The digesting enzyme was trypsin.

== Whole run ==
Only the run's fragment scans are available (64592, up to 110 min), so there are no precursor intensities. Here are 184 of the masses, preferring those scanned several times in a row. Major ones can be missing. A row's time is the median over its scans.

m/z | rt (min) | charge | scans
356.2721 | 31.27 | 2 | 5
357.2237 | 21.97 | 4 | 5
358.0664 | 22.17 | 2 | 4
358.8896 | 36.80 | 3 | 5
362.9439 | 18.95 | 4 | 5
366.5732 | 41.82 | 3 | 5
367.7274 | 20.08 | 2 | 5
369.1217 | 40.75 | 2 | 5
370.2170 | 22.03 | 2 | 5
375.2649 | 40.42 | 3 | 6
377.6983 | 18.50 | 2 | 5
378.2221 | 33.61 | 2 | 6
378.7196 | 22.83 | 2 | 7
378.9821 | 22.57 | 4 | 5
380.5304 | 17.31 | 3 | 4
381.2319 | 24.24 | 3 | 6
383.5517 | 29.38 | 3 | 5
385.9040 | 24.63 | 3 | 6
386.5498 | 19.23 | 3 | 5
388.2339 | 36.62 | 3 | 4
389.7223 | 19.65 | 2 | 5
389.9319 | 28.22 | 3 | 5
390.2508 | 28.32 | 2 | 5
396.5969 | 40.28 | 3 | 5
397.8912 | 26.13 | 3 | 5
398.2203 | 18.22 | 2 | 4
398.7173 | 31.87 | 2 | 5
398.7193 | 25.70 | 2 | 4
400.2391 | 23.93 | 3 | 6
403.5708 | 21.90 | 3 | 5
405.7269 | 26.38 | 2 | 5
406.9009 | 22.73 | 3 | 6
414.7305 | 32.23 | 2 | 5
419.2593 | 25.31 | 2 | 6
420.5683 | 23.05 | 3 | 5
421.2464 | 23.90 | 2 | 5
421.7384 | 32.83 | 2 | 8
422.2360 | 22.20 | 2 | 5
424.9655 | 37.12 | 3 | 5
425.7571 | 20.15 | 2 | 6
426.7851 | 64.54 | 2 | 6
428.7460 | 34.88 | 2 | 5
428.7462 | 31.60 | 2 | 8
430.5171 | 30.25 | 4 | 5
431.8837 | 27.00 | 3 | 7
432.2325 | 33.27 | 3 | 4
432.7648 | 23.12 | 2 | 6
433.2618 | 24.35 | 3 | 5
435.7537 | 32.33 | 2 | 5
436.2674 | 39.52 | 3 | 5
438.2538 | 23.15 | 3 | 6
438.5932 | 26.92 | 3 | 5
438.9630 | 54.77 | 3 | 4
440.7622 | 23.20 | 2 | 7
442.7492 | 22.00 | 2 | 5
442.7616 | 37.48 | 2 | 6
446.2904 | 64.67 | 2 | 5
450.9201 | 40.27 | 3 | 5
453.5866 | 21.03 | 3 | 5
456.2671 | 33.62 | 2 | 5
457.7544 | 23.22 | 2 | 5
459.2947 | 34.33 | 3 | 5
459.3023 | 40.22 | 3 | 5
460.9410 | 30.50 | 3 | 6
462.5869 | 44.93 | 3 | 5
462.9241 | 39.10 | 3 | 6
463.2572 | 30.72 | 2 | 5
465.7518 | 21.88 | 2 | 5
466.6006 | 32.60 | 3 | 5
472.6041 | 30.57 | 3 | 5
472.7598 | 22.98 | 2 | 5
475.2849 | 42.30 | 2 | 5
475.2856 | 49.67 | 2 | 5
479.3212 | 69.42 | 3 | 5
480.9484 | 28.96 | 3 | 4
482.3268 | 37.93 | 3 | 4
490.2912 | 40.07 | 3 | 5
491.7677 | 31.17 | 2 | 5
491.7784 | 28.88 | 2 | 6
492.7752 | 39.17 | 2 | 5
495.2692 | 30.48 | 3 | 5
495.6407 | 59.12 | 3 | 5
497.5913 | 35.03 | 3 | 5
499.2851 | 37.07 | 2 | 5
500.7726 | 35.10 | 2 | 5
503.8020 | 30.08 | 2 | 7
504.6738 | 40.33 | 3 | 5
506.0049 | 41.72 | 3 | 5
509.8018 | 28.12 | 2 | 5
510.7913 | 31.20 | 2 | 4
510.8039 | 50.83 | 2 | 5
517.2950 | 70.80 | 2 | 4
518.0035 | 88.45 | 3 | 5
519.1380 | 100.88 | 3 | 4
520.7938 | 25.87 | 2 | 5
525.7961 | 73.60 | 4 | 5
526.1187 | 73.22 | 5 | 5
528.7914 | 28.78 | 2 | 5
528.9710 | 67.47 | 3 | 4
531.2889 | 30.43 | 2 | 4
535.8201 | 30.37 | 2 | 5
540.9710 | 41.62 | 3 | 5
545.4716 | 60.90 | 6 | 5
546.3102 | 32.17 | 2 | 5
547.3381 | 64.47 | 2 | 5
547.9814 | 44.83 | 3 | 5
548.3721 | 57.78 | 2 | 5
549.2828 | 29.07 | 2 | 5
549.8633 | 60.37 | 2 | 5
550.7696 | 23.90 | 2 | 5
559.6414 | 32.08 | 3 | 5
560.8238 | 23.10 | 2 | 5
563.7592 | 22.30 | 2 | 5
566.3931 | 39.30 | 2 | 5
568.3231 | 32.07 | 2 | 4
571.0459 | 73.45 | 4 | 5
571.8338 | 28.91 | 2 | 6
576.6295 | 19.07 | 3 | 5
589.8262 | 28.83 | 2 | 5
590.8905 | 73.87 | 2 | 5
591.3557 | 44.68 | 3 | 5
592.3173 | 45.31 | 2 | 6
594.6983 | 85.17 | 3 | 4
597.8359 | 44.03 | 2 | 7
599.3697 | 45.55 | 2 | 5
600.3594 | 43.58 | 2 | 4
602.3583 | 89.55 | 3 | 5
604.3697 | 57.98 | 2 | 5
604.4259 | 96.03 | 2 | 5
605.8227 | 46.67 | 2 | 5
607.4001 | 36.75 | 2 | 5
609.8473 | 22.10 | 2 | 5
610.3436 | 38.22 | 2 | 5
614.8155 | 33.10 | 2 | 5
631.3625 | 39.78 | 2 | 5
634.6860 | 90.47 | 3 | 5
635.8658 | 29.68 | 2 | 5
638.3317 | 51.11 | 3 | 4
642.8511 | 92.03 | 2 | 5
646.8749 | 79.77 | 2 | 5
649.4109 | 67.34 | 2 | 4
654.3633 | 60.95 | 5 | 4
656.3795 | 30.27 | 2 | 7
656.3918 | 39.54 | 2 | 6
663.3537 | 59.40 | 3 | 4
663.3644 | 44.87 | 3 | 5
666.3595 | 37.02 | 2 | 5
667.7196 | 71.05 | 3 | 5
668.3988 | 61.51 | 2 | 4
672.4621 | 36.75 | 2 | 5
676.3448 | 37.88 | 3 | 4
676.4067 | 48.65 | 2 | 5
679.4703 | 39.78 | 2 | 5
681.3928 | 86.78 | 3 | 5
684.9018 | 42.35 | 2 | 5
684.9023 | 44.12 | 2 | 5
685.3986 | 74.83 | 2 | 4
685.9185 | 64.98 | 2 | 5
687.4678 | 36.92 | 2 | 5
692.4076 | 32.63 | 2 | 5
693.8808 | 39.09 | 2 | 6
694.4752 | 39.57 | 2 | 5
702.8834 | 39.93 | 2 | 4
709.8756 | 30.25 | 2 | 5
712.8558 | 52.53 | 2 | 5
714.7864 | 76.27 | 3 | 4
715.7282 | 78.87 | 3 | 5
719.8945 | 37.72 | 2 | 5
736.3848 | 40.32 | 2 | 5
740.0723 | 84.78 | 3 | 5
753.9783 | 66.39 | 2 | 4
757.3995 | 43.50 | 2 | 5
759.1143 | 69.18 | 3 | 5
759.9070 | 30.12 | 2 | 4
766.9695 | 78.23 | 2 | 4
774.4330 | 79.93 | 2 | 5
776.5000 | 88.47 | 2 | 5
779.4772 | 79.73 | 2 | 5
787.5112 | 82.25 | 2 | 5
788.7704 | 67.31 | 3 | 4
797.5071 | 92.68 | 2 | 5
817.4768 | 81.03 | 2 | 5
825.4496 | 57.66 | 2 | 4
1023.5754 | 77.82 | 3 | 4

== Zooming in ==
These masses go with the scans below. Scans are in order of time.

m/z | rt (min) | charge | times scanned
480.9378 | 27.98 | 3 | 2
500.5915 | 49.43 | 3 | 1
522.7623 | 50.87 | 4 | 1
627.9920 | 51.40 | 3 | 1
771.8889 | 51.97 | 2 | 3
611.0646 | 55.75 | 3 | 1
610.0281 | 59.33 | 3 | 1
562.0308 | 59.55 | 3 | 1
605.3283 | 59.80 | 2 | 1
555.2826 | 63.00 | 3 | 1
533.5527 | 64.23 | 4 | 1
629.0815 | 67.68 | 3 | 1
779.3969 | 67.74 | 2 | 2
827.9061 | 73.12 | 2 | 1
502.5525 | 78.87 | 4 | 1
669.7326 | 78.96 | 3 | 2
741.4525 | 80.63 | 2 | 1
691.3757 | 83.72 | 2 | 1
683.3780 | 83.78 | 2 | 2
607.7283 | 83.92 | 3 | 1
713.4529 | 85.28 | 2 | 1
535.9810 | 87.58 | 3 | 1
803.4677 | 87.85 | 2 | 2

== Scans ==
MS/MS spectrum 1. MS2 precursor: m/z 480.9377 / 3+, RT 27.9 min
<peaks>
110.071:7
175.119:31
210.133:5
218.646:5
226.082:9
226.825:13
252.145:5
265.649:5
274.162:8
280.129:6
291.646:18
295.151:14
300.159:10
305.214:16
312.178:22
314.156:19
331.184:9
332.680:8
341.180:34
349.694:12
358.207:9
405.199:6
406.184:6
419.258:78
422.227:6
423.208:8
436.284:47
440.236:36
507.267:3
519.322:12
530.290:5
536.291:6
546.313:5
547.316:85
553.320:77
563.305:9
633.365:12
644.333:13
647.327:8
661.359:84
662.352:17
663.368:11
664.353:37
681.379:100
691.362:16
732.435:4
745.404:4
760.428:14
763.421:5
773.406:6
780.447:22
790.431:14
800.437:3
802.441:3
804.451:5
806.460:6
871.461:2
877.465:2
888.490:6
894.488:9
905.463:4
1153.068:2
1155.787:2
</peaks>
Leading candidate: [+304.2071]-NQNVQLQHR
Certainty: 0.99
Runners-up: none
Assignments: 110.071 (imm. H); 175.119 (y1); 295.151 (y2-NH3); 305.214 (intact tag); 312.178 (y2); 332.680 (y5-NH3++); 419.258 (b1); 422.227 (y3-H2O); 423.208 (y3-NH3); 440.236 (y3); 507.267 (int QLQH); 519.322 (a2); 530.290 (b2-NH3); 536.291 (y4-NH3); 547.316 (b2); 553.320 (y4); 633.365 (a3); 644.333 (b3-NH3); 661.359 (b3); 664.353 (y5-NH3); 681.379 (y5); 732.435 (a4); 760.428 (b4); 763.421 (y6-NH3); 780.447 (y6); 871.461 (b5-NH3); 877.465 (y7-NH3); 888.490 (b5); 894.488 (y7)

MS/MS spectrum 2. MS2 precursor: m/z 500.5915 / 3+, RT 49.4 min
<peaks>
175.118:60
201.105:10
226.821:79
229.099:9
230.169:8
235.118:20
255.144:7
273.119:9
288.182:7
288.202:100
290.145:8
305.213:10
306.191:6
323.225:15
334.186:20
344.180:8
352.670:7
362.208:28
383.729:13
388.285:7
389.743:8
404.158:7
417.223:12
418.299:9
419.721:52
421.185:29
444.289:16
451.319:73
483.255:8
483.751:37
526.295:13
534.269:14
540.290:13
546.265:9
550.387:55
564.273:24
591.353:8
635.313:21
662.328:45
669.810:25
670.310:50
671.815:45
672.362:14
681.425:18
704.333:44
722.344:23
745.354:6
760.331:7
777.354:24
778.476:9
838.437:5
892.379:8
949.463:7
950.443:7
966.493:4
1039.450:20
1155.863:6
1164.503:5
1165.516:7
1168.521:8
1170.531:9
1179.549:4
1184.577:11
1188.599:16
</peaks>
Leading candidate: [+304.2071]-RFDDQIMDR
Certainty: 0.99
Runners-up: none
Assignments: 175.118 (y1); 273.119 (y2-NH3); 290.145 (y2); 305.213 (intact tag); 362.208 (b3++); 404.158 (y3-NH3); 419.721 (b4++); 421.185 (y3); 483.751 (b5++); 534.269 (y4); 540.290 (b6++); 591.353 (b2-NH3); 662.328 (y5); 760.331 (y6-NH3); 777.354 (y6); 838.437 (b4); 892.379 (y7); 949.463 (b5-NH3); 966.493 (b5); 1039.450 (y8)

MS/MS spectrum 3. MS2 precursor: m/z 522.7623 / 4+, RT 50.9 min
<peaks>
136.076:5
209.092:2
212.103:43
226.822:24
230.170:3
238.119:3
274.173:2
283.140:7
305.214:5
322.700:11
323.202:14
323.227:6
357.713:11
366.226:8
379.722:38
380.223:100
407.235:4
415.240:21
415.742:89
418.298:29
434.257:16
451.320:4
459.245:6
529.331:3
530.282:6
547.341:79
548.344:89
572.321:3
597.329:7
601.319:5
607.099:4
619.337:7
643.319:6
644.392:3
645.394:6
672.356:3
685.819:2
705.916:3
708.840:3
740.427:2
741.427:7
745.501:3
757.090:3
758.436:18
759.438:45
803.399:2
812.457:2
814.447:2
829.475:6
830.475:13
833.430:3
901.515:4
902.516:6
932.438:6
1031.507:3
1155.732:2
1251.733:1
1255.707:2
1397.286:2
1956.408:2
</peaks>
Leading candidate: [+304.2071]-EQGVN[+0.9840]SHVEMAAAFHR
Certainty: 0.90
Runners-up: none
Assignments: 305.214 (intact tag); 434.257 (b1); 459.245 (y3); 530.282 (y4); 601.319 (y5); 619.337 (b3); 643.319 (b9++); 672.356 (y6); 685.819 (y12++); 708.840 (b10++); 803.399 (y7); 833.430 (b5); 932.438 (y8); 1031.507 (y9)

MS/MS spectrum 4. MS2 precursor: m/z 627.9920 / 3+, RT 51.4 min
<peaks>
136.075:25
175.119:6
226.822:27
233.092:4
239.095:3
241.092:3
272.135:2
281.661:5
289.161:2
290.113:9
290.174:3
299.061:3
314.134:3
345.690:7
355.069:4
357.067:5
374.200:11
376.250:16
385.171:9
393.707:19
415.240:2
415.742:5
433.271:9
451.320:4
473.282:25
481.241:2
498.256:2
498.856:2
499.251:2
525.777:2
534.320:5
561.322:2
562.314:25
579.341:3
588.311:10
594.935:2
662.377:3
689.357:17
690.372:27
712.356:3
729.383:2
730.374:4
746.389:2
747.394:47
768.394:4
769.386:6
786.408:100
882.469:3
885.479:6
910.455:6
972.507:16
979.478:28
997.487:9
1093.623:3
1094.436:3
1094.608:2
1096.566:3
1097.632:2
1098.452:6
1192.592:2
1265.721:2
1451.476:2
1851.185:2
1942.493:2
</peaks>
Leading candidate: [+304.2071]-AGEQGYSVPTDAINR
Certainty: 0.99
Runners-up: none
Assignments: 136.075 (imm. Y); 175.119 (y1); 272.135 (y2-NH3); 289.161 (y2); 314.134 (int PTD); 376.250 (b1); 385.171 (int PTDA); 393.707 (y7++); 433.271 (b2); 473.282 (y4); 498.256 (int PTDAI); 534.320 (a3); 562.314 (b3); 588.311 (y5); 662.377 (a4); 689.357 (y6); 690.372 (b4); 729.383 (b5-H2O); 730.374 (b5-NH3); 747.394 (b5); 768.394 (y7-H2O); 769.386 (y7-NH3); 786.408 (y7); 885.479 (y8); 910.455 (b6); 972.507 (y9); 979.478 (b7-H2O); 997.487 (b7); 1096.566 (b8); 1192.592 (y11)

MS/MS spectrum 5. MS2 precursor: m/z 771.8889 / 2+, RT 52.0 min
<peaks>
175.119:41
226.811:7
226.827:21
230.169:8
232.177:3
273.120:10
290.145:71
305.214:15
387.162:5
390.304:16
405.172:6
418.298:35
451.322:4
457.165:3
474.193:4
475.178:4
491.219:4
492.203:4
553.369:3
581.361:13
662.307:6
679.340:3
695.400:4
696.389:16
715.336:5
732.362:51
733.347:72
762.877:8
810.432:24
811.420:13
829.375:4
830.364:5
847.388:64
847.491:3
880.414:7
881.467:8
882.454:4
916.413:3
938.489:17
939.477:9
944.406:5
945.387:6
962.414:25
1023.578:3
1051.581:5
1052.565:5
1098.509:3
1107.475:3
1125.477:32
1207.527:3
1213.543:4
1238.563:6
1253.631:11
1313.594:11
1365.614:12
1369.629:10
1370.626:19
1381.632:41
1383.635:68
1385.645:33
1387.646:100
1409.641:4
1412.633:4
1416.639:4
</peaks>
Leading candidate: [+304.2071]-LYNDAGISN[+0.9840]DR
Certainty: 0.90
Runners-up: [+304.2071]-LYN[+0.9840]DAGISNDR (0.05)
Localization is not certain.
Assignments (best match): 175.119 (y1); 273.120 (y2-NH3); 290.145 (y2); 305.214 (intact tag); 387.162 (y3-H2O); 390.304 (a1); 405.172 (y3); 418.298 (b1); 474.193 (y4-H2O); 475.178 (y4-NH3); 492.203 (y4); 553.369 (a2); 581.361 (b2); 662.307 (y6); 695.400 (b3); 715.336 (y7-H2O); 733.347 (y7); 762.877 (prec-H2O++); 810.432 (b4); 830.364 (y8-H2O); 881.467 (b5); 938.489 (b6); 944.406 (y9-H2O); 945.387 (y9-NH3); 962.414 (y9); 1023.578 (a7); 1051.581 (b7); 1107.475 (y10-H2O); 1125.477 (y10); 1253.631 (b9)

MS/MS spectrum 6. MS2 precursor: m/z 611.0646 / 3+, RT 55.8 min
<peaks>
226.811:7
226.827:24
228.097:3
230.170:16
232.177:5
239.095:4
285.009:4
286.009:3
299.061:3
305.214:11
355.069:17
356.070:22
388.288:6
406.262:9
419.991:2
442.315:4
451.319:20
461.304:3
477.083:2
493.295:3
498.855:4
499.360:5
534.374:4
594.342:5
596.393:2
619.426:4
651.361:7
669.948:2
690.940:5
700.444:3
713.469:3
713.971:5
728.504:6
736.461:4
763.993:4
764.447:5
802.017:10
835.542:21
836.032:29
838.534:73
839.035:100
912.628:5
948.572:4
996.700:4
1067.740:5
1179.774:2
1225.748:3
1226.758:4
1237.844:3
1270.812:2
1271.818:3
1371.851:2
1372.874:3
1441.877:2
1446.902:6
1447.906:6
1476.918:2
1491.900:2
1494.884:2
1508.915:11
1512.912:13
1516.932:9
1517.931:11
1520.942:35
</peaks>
Leading candidate: [+304.2071]-TSTGLALK[+304.2071]K[+304.2071]
Certainty: 0.99
Runners-up: none
Assignments: 305.214 (intact tag); 406.262 (b1); 442.315 (y2++); 451.319 (y1); 493.295 (b2); 498.855 (y3++); 499.360 (y3++ isotope); 534.374 (y4++); 594.342 (b3); 619.426 (y6++); 651.361 (b4); 669.948 (y7++); 690.940 (b8++); 713.469 (y8++); 713.971 (y8++ isotope); 764.447 (b5); 948.572 (b7); 996.700 (y3); 1067.740 (y4); 1237.844 (y6)

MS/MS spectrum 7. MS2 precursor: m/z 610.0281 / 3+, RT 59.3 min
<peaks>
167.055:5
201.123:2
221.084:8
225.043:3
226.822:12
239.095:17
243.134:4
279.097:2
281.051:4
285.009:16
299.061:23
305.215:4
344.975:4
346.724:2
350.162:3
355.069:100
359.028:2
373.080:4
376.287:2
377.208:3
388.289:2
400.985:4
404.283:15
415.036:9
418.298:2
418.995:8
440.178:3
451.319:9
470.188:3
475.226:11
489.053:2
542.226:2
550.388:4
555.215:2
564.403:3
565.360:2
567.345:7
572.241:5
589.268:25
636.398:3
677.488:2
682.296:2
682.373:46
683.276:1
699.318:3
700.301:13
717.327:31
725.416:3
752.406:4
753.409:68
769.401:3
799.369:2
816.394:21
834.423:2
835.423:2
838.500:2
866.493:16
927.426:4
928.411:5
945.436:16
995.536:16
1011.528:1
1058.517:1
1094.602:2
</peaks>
Leading candidate: none found

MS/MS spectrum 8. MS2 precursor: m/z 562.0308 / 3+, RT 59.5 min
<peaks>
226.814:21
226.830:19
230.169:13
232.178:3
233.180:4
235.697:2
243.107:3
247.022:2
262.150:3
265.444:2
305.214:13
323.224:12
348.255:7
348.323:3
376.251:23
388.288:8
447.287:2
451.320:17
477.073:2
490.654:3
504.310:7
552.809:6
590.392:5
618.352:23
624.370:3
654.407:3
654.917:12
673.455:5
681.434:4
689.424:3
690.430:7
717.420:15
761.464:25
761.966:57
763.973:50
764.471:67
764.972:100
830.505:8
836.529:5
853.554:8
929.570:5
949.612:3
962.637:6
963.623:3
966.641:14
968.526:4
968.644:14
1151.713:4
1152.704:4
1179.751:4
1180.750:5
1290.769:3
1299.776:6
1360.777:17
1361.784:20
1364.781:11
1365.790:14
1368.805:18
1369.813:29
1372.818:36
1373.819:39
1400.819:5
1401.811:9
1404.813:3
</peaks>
Leading candidate: [+304.2071]-AQNVIVFK[+304.2071]R isolated at M+1
Certainty: 0.90
Runners-up: none
Assignments: 305.214 (intact tag); 348.255 (a1); 376.251 (b1); 504.310 (b2); 590.392 (y2-NH3); 618.352 (b3); 654.407 (y8++); 689.424 (a4); 690.430 (a4 isotope); 717.420 (b4); 830.505 (b5); 836.529 (y4-NH3); 853.554 (y4); 929.570 (b6); 949.612 (y5-NH3); 966.641 (y5); 1179.751 (y7); 1180.750 (y7 isotope)

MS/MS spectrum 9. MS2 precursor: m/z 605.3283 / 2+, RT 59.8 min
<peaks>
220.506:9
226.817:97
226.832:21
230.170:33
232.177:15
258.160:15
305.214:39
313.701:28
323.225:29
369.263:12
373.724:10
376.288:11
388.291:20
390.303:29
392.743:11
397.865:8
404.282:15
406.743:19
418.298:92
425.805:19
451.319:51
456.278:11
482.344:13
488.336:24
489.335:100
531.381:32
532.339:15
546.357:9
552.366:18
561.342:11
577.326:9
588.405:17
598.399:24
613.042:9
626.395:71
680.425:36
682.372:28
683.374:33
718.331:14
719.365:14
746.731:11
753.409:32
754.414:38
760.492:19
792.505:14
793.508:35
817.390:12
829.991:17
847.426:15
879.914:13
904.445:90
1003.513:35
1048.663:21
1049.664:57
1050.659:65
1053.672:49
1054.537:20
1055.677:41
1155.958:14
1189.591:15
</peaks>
Leading candidate: no peptide assigned

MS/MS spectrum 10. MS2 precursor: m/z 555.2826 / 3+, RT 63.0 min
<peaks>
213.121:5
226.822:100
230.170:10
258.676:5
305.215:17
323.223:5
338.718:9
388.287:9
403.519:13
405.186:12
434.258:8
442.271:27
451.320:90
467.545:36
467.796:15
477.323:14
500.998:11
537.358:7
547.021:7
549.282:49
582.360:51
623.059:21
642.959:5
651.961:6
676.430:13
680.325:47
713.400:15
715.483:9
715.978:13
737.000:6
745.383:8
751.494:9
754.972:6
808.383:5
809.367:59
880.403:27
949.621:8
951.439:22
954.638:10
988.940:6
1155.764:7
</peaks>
Leading candidate: [+304.2071]-EDMQ[+0.9840]AAMMK[+304.2071]
Certainty: 0.99
Runners-up: none
Assignments: 305.215 (intact tag); 434.258 (b1); 451.320 (y1); 549.282 (b2); 582.360 (y2); 680.325 (b3); 713.400 (y3); 809.367 (b4); 880.403 (b5); 951.439 (b6)

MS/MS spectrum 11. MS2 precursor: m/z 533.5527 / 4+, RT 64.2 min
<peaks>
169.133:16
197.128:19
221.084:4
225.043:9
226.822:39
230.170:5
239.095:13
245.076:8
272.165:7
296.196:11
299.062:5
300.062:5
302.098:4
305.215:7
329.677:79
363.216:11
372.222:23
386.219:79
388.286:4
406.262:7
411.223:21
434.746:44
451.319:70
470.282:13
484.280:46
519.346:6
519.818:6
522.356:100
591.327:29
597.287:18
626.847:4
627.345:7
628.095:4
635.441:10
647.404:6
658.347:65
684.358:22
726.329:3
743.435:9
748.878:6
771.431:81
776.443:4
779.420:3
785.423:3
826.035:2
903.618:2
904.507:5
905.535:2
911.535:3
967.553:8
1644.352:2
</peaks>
Leading candidate: [+304.2071]-THDIPVVDADEIAK[+304.2071]
Certainty: 0.99
Runners-up: none
Assignments: 169.133 (int PV-CO); 197.128 (int PV); 245.076 (int DE); 272.165 (b2++); 296.196 (int PVV); 302.098 (int DAD); 305.215 (intact tag); 329.677 (b3++); 386.219 (b4++); 406.262 (b1); 411.223 (int PVVD); 434.746 (b5++); 451.319 (y1); 484.280 (b6++); 522.356 (y2); 591.327 (b8++); 597.287 (int PVVDAD); 626.847 (b9++); 635.441 (y3); 658.347 (b3); 684.358 (b10++); 743.435 (a4); 748.878 (b11++); 771.431 (b4); 967.553 (b6)

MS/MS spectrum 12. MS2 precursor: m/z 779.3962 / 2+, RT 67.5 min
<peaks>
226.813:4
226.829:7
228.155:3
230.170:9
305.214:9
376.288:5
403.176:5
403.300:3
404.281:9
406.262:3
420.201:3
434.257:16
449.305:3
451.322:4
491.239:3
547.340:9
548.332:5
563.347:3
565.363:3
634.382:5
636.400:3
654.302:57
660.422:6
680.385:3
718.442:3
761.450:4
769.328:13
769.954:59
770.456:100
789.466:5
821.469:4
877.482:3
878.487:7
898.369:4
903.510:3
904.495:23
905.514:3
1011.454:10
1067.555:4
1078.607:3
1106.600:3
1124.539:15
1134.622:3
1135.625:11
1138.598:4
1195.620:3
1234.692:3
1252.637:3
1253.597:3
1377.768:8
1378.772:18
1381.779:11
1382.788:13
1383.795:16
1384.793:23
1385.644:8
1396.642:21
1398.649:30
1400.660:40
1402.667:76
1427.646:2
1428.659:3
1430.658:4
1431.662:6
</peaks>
Leading candidate: [+304.2071]-EILEDYAGGMR
Certainty: 0.99
Runners-up: none
Assignments: 305.214 (intact tag); 403.176 (y4-NH3); 406.262 (a1); 420.201 (y4); 434.257 (b1); 491.239 (y5); 547.340 (b2); 654.302 (y6); 660.422 (b3); 769.328 (y7); 789.466 (b4); 898.369 (y8); 904.495 (b5); 1011.454 (y9); 1067.555 (b6); 1124.539 (y10); 1138.598 (b7); 1195.620 (b8); 1252.637 (b9)

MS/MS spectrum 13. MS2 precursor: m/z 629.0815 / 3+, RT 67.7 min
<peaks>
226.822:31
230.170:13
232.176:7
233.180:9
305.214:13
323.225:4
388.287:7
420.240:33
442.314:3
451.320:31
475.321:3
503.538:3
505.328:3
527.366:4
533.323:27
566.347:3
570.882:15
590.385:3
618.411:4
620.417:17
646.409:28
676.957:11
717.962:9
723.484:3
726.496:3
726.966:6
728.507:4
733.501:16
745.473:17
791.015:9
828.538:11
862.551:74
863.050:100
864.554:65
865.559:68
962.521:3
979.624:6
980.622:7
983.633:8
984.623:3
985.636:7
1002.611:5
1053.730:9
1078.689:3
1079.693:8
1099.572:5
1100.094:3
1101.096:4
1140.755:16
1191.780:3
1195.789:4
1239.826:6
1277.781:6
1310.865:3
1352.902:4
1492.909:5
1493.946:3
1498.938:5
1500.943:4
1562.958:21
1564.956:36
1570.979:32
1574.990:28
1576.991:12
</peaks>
Leading candidate: [+304.2071]-DIIVSGLK[+304.2071]K[+304.2071]
Certainty: 0.99
Runners-up: none
Assignments: 305.214 (intact tag); 420.240 (b1); 442.314 (y2++); 451.320 (y1); 505.328 (a2); 527.366 (y4++); 533.323 (b2); 570.882 (y5++); 618.411 (a3); 620.417 (y6++); 646.409 (b3); 676.957 (y7++); 717.962 (b8++); 733.501 (y8++); 745.473 (b4); 1002.611 (b7); 1053.730 (y4); 1140.755 (y5); 1239.826 (y6); 1352.902 (y7)

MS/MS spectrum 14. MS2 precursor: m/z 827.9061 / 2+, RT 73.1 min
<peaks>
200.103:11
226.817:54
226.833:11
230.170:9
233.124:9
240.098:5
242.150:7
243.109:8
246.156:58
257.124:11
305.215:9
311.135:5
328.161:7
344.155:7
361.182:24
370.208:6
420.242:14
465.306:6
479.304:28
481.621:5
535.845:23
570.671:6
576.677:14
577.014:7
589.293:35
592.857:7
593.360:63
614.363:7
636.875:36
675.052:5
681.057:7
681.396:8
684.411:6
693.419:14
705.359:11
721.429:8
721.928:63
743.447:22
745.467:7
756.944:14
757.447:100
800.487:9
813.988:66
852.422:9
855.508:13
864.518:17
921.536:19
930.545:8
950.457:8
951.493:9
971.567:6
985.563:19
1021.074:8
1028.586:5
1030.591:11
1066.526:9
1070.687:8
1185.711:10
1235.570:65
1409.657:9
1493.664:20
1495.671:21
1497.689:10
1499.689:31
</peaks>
Leading candidate: [+304.2071]-DGPMFVDLDDAR
Certainty: 0.99
Runners-up: none
Assignments: 246.156 (y2); 305.215 (intact tag); 344.155 (y3-NH3); 361.182 (y3); 420.242 (b1); 589.293 (y5); 705.359 (b4); 852.422 (b5); 950.457 (y8); 951.493 (b6); 1066.526 (b7); 1235.570 (y11); 1409.657 (b10)

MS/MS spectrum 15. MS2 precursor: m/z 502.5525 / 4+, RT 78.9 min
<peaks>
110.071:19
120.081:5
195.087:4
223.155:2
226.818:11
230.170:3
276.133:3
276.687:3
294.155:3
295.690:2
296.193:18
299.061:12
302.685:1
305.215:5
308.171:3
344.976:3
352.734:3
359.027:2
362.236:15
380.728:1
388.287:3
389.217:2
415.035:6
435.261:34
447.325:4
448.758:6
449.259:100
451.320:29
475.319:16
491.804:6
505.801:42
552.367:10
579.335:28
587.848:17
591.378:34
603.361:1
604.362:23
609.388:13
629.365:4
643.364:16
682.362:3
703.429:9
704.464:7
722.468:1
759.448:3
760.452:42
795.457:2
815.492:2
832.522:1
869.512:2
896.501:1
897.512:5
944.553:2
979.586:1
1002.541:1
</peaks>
Leading candidate: [+304.2071]-GIEVGHIFQLGTK[+304.2071]
Certainty: 0.99
Runners-up: none
Assignments: 110.071 (imm. H); 120.081 (imm. F); 195.087 (int GH); 276.133 (int FQ); 276.687 (y2++); 294.155 (int VGH); 296.193 (y3-H2O++); 305.215 (intact tag); 308.171 (int GHI); 352.734 (y4-H2O++); 362.236 (b1); 389.217 (int IFQ); 447.325 (a2); 449.259 (b6++); 451.320 (y1); 475.319 (b2); 505.801 (b7++); 552.367 (y2); 579.335 (b8++); 591.378 (y3-H2O); 604.362 (b3); 609.388 (y3); 643.364 (b9++); 703.429 (b4); 704.464 (y4-H2O); 722.468 (y4); 760.452 (b5); 832.522 (y5-H2O); 869.512 (a6); 897.512 (b6); 979.586 (y6-H2O)

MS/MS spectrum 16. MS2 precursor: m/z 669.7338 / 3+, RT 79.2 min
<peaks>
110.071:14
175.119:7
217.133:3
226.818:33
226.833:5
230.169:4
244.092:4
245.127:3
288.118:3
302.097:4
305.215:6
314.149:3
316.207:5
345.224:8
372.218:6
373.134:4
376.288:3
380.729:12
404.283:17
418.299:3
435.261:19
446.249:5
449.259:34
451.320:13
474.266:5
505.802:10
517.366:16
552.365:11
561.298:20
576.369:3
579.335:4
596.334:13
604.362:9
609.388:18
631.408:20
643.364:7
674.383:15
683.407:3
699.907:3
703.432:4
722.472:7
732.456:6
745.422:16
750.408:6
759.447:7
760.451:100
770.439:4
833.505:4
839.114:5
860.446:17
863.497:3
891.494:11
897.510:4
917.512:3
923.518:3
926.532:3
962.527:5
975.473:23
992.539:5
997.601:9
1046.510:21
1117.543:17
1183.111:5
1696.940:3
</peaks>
Same neutral mass as scan 15, in a different charge state and at about the same time. Recurring here: scan 15's b6++, b7++, b8++, b9++, y1, y2, y3 and y4.
Leading candidate: [+304.2071]-GIEVGHIFQLGTK[+304.2071]
Certainty: 0.98
Runners-up: none
Assignments: 110.071 (imm. H); 305.215 (intact tag); 449.259 (b6++); 451.320 (y1); 505.802 (b7++); 552.365 (y2); 576.369 (a3); 579.335 (b8++); 604.362 (b3); 609.388 (y3); 643.364 (b9++); 699.907 (b10++); 703.432 (b4); 722.472 (y4); 732.456 (a5); 760.451 (b5); 833.505 (y5-NH3); 897.510 (b6); 997.601 (y6)
Likely also present: [+304.2071]-VLNEMAADDALSEAVR (3+), giving 175.119 (y1); 345.224 (y3); 474.266 (y4); 517.366 (b2); 561.298 (y5); 631.408 (b3); 674.383 (y6); 745.422 (y7); 860.446 (y8); 891.494 (b5); 962.527 (b6); 975.473 (y9); 1046.510 (y10); 1117.543 (y11)

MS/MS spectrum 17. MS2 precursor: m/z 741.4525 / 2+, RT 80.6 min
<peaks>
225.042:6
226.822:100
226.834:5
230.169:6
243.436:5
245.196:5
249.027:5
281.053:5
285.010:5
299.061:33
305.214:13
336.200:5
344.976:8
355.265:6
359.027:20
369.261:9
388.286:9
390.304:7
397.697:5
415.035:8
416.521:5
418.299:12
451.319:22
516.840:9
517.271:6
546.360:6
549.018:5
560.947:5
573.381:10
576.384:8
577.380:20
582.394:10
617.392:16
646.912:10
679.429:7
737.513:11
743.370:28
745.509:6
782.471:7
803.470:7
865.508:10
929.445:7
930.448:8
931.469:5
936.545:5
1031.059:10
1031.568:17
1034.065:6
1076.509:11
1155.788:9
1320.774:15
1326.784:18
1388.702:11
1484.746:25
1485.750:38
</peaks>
Leading candidate: [+304.2071]-LQAWLDK[+304.2071]
Certainty: 0.75
Runners-up: none
Assignments: 305.214 (intact tag); 390.304 (a1); 418.299 (b1); 451.319 (y1); 546.360 (b2); 617.392 (b3); 679.429 (y3); 803.470 (b4); 865.508 (y4); 936.545 (y5)

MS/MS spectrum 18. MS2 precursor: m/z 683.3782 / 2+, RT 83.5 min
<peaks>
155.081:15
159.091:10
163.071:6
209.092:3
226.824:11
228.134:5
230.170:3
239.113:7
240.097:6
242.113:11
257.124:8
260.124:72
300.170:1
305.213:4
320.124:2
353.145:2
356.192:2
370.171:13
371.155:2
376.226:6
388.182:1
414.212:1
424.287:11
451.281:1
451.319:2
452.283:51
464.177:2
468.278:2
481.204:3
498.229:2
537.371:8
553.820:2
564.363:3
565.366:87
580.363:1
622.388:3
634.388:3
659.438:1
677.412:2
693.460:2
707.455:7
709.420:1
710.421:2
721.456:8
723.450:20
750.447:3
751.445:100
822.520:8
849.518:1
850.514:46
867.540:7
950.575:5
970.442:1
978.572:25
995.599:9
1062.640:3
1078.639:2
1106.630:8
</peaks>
Leading candidate: [+304.2071]-FIWVQQPGS
Certainty: 0.99
Runners-up: none
Assignments: 155.081 (int PG); 159.091 (imm. W); 163.071 (y2); 228.134 (int VQ); 242.113 (y3-H2O); 257.124 (int QQ); 260.124 (y3); 300.170 (int IW); 305.213 (intact tag); 356.192 (int VQQ); 370.171 (y4-H2O); 371.155 (y4-NH3); 388.182 (y4); 414.212 (int WVQ); 424.287 (a1); 452.283 (b1); 498.229 (y5-H2O); 537.371 (a2); 565.366 (b2); 723.450 (a3); 751.445 (b3); 822.520 (a4); 850.514 (b4); 950.575 (a5); 978.572 (b5); 1078.639 (a6); 1106.630 (b6)

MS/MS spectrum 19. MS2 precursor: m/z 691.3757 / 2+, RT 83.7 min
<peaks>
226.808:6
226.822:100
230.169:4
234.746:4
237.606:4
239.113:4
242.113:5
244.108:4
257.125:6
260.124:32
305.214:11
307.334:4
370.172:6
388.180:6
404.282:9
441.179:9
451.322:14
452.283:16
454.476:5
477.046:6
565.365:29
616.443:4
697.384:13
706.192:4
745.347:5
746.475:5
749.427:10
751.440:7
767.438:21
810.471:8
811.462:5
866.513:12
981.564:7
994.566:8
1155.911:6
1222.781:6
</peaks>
Relative to scan 18, this peptide measures about 16.00 Da heavier. Recurring here: scan 18's b1, b2, y3 and y4. Moved by the same mass: scan 18's b3 to 767.438, b4 to 866.513, b5 to 994.566.
Leading candidate: [+304.2071]-FIW[+15.9949]VQQPGS
Certainty: 0.75
Runners-up: none
Assignments: 242.113 (y3-H2O); 260.124 (y3); 305.214 (intact tag); 370.172 (y4-H2O); 388.180 (y4); 452.283 (b1); 565.365 (b2); 749.427 (b3-H2O); 767.438 (b3); 866.513 (b4); 994.566 (b5)

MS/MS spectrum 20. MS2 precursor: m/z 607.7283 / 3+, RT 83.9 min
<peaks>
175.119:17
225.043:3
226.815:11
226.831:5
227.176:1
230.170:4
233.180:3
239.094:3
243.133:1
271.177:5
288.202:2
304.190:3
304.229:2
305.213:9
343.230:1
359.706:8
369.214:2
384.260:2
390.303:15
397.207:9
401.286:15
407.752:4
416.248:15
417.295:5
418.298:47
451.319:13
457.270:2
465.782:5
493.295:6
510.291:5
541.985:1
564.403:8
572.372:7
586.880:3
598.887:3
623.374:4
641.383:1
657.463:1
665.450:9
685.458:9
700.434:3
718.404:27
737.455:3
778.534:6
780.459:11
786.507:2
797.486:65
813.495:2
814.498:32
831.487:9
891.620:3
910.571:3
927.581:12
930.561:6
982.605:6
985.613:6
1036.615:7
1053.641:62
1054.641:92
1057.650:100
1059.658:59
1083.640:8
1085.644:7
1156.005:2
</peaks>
Leading candidate: [+304.2071]-TSPQIVLITIK[+304.2071]
Certainty: 0.90
Runners-up: none
Assignments: 305.213 (intact tag); 451.319 (y1); 493.295 (b2); 564.403 (y2); 665.450 (y3); 718.404 (b4); 778.534 (y4); 831.487 (b5); 891.620 (y5); 930.561 (b6)

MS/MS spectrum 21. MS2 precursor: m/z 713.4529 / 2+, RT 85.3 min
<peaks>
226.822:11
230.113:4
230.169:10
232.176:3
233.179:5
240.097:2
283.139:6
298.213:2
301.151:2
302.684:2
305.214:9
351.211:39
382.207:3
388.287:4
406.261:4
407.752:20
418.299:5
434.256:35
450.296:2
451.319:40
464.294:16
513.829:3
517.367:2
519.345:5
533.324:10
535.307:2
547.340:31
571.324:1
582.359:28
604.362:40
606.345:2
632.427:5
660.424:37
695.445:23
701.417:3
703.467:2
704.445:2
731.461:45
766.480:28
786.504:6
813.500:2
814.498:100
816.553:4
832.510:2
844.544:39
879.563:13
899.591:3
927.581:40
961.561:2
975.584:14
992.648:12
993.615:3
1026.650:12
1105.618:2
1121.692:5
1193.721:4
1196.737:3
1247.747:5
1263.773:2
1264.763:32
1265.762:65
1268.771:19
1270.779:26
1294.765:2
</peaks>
Leading candidate: [+304.2071]-ELLALMK[+304.2071]
Certainty: 0.99
Runners-up: none
Assignments: 298.213 (int LLA); 305.214 (intact tag); 406.261 (a1); 434.256 (b1); 451.319 (y1); 519.345 (a2); 547.340 (b2); 582.359 (y2); 632.427 (a3); 660.424 (b3); 695.445 (y3); 703.467 (a4); 704.445 (prec-H2O++); 731.461 (b4); 766.480 (y4); 816.553 (a5); 844.544 (b5); 879.563 (y5); 975.584 (b6); 992.648 (y6)

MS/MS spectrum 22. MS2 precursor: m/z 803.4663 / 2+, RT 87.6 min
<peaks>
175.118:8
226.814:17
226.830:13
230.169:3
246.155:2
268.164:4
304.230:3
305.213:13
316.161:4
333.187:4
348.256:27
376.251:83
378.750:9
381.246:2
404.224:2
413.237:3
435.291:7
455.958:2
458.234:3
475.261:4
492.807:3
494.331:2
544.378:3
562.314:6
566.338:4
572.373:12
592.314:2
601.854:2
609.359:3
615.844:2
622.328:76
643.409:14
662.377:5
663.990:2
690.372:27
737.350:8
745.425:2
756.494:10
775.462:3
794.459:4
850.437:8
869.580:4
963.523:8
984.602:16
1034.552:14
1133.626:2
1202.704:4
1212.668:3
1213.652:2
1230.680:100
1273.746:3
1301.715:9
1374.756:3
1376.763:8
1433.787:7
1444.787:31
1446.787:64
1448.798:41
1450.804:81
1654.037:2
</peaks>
Leading candidate: [+304.2071]-APVALLDFAASAR
Certainty: 0.99
Runners-up: none
Assignments: 175.118 (y1); 246.155 (y2); 268.164 (int PVA); 305.213 (intact tag); 316.161 (y3-NH3); 333.187 (y3); 348.256 (a1); 376.251 (b1); 381.246 (int PVAL); 404.224 (y4); 413.237 (int ALLD); 458.234 (y5-NH3); 475.261 (y5); 494.331 (int PVALL); 544.378 (a3); 572.373 (b3); 609.359 (int PVALLD); 615.844 (y12++); 622.328 (y6); 643.409 (b4); 737.350 (y7); 756.494 (b5); 794.459 (prec-H2O++); 850.437 (y8); 869.580 (b6); 963.523 (y9); 984.602 (b7); 1034.552 (y10); 1133.626 (y11); 1202.704 (b9); 1212.668 (y12-H2O); 1213.652 (y12-NH3); 1230.680 (y12); 1273.746 (b10)

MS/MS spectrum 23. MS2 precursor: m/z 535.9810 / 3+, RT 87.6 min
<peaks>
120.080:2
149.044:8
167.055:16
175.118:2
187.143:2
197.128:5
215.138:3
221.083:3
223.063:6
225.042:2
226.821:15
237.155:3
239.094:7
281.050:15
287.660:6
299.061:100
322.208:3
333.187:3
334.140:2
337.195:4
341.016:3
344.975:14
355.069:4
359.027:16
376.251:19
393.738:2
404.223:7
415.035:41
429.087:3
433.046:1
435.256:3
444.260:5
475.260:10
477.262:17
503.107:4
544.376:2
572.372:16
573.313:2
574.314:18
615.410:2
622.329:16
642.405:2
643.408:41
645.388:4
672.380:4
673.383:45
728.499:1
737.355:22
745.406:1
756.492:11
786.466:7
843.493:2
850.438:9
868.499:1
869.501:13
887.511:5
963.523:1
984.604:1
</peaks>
The same neutral mass as scan 22, in a different charge state and at about the same time. Shared peaks include that scan's y1, y3, y4, y5, y6, y7, y8 and y9.
Leading candidate: [+304.2071]-APVALLDFAASAR
Certainty: 0.99
Runners-up: none
Assignments: 120.080 (imm. F); 175.118 (y1); 333.187 (y3); 334.140 (int DFA); 376.251 (b1); 404.223 (y4); 475.260 (y5); 544.376 (a3); 572.372 (b3); 615.410 (a4); 622.329 (y6); 643.408 (b4); 728.499 (a5); 737.355 (y7); 756.492 (b5); 850.438 (y8); 963.523 (y9); 984.604 (b7)

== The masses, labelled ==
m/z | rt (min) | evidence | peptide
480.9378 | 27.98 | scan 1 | [+304.2071]-NQNVQLQHR
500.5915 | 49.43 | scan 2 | [+304.2071]-RFDDQIMDR
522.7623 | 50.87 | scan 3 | [+304.2071]-EQGVN[+0.9840]SHVEMAAAFHR
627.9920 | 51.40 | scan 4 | [+304.2071]-AGEQGYSVPTDAINR
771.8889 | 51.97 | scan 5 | [+304.2071]-LYNDAGISN[+0.9840]DR (site uncertain)
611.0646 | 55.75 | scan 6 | [+304.2071]-TSTGLALK[+304.2071]K[+304.2071]
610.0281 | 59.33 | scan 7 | unknown
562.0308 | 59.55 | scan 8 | [+304.2071]-AQNVIVFK[+304.2071]R isolated at M+1
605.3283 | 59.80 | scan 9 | unknown
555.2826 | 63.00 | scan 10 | [+304.2071]-EDMQ[+0.9840]AAMMK[+304.2071]
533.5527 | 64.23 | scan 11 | [+304.2071]-THDIPVVDADEIAK[+304.2071]
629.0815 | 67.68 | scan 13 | [+304.2071]-DIIVSGLK[+304.2071]K[+304.2071]
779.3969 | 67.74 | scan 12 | [+304.2071]-EILEDYAGGMR
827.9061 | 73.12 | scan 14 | [+304.2071]-DGPMFVDLDDAR
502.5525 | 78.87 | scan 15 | [+304.2071]-GIEVGHIFQLGTK[+304.2071]
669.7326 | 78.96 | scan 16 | [+304.2071]-GIEVGHIFQLGTK[+304.2071]
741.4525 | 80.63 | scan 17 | [+304.2071]-LQAWLDK[+304.2071] (uncertain)
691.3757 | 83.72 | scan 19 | [+304.2071]-FIW[+15.9949]VQQPGS (uncertain)
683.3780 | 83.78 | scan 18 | [+304.2071]-FIWVQQPGS
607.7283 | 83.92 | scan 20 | [+304.2071]-TSPQIVLITIK[+304.2071]
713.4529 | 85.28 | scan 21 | [+304.2071]-ELLALMK[+304.2071]
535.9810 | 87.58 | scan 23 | [+304.2071]-APVALLDFAASAR
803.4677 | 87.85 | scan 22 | [+304.2071]-APVALLDFAASAR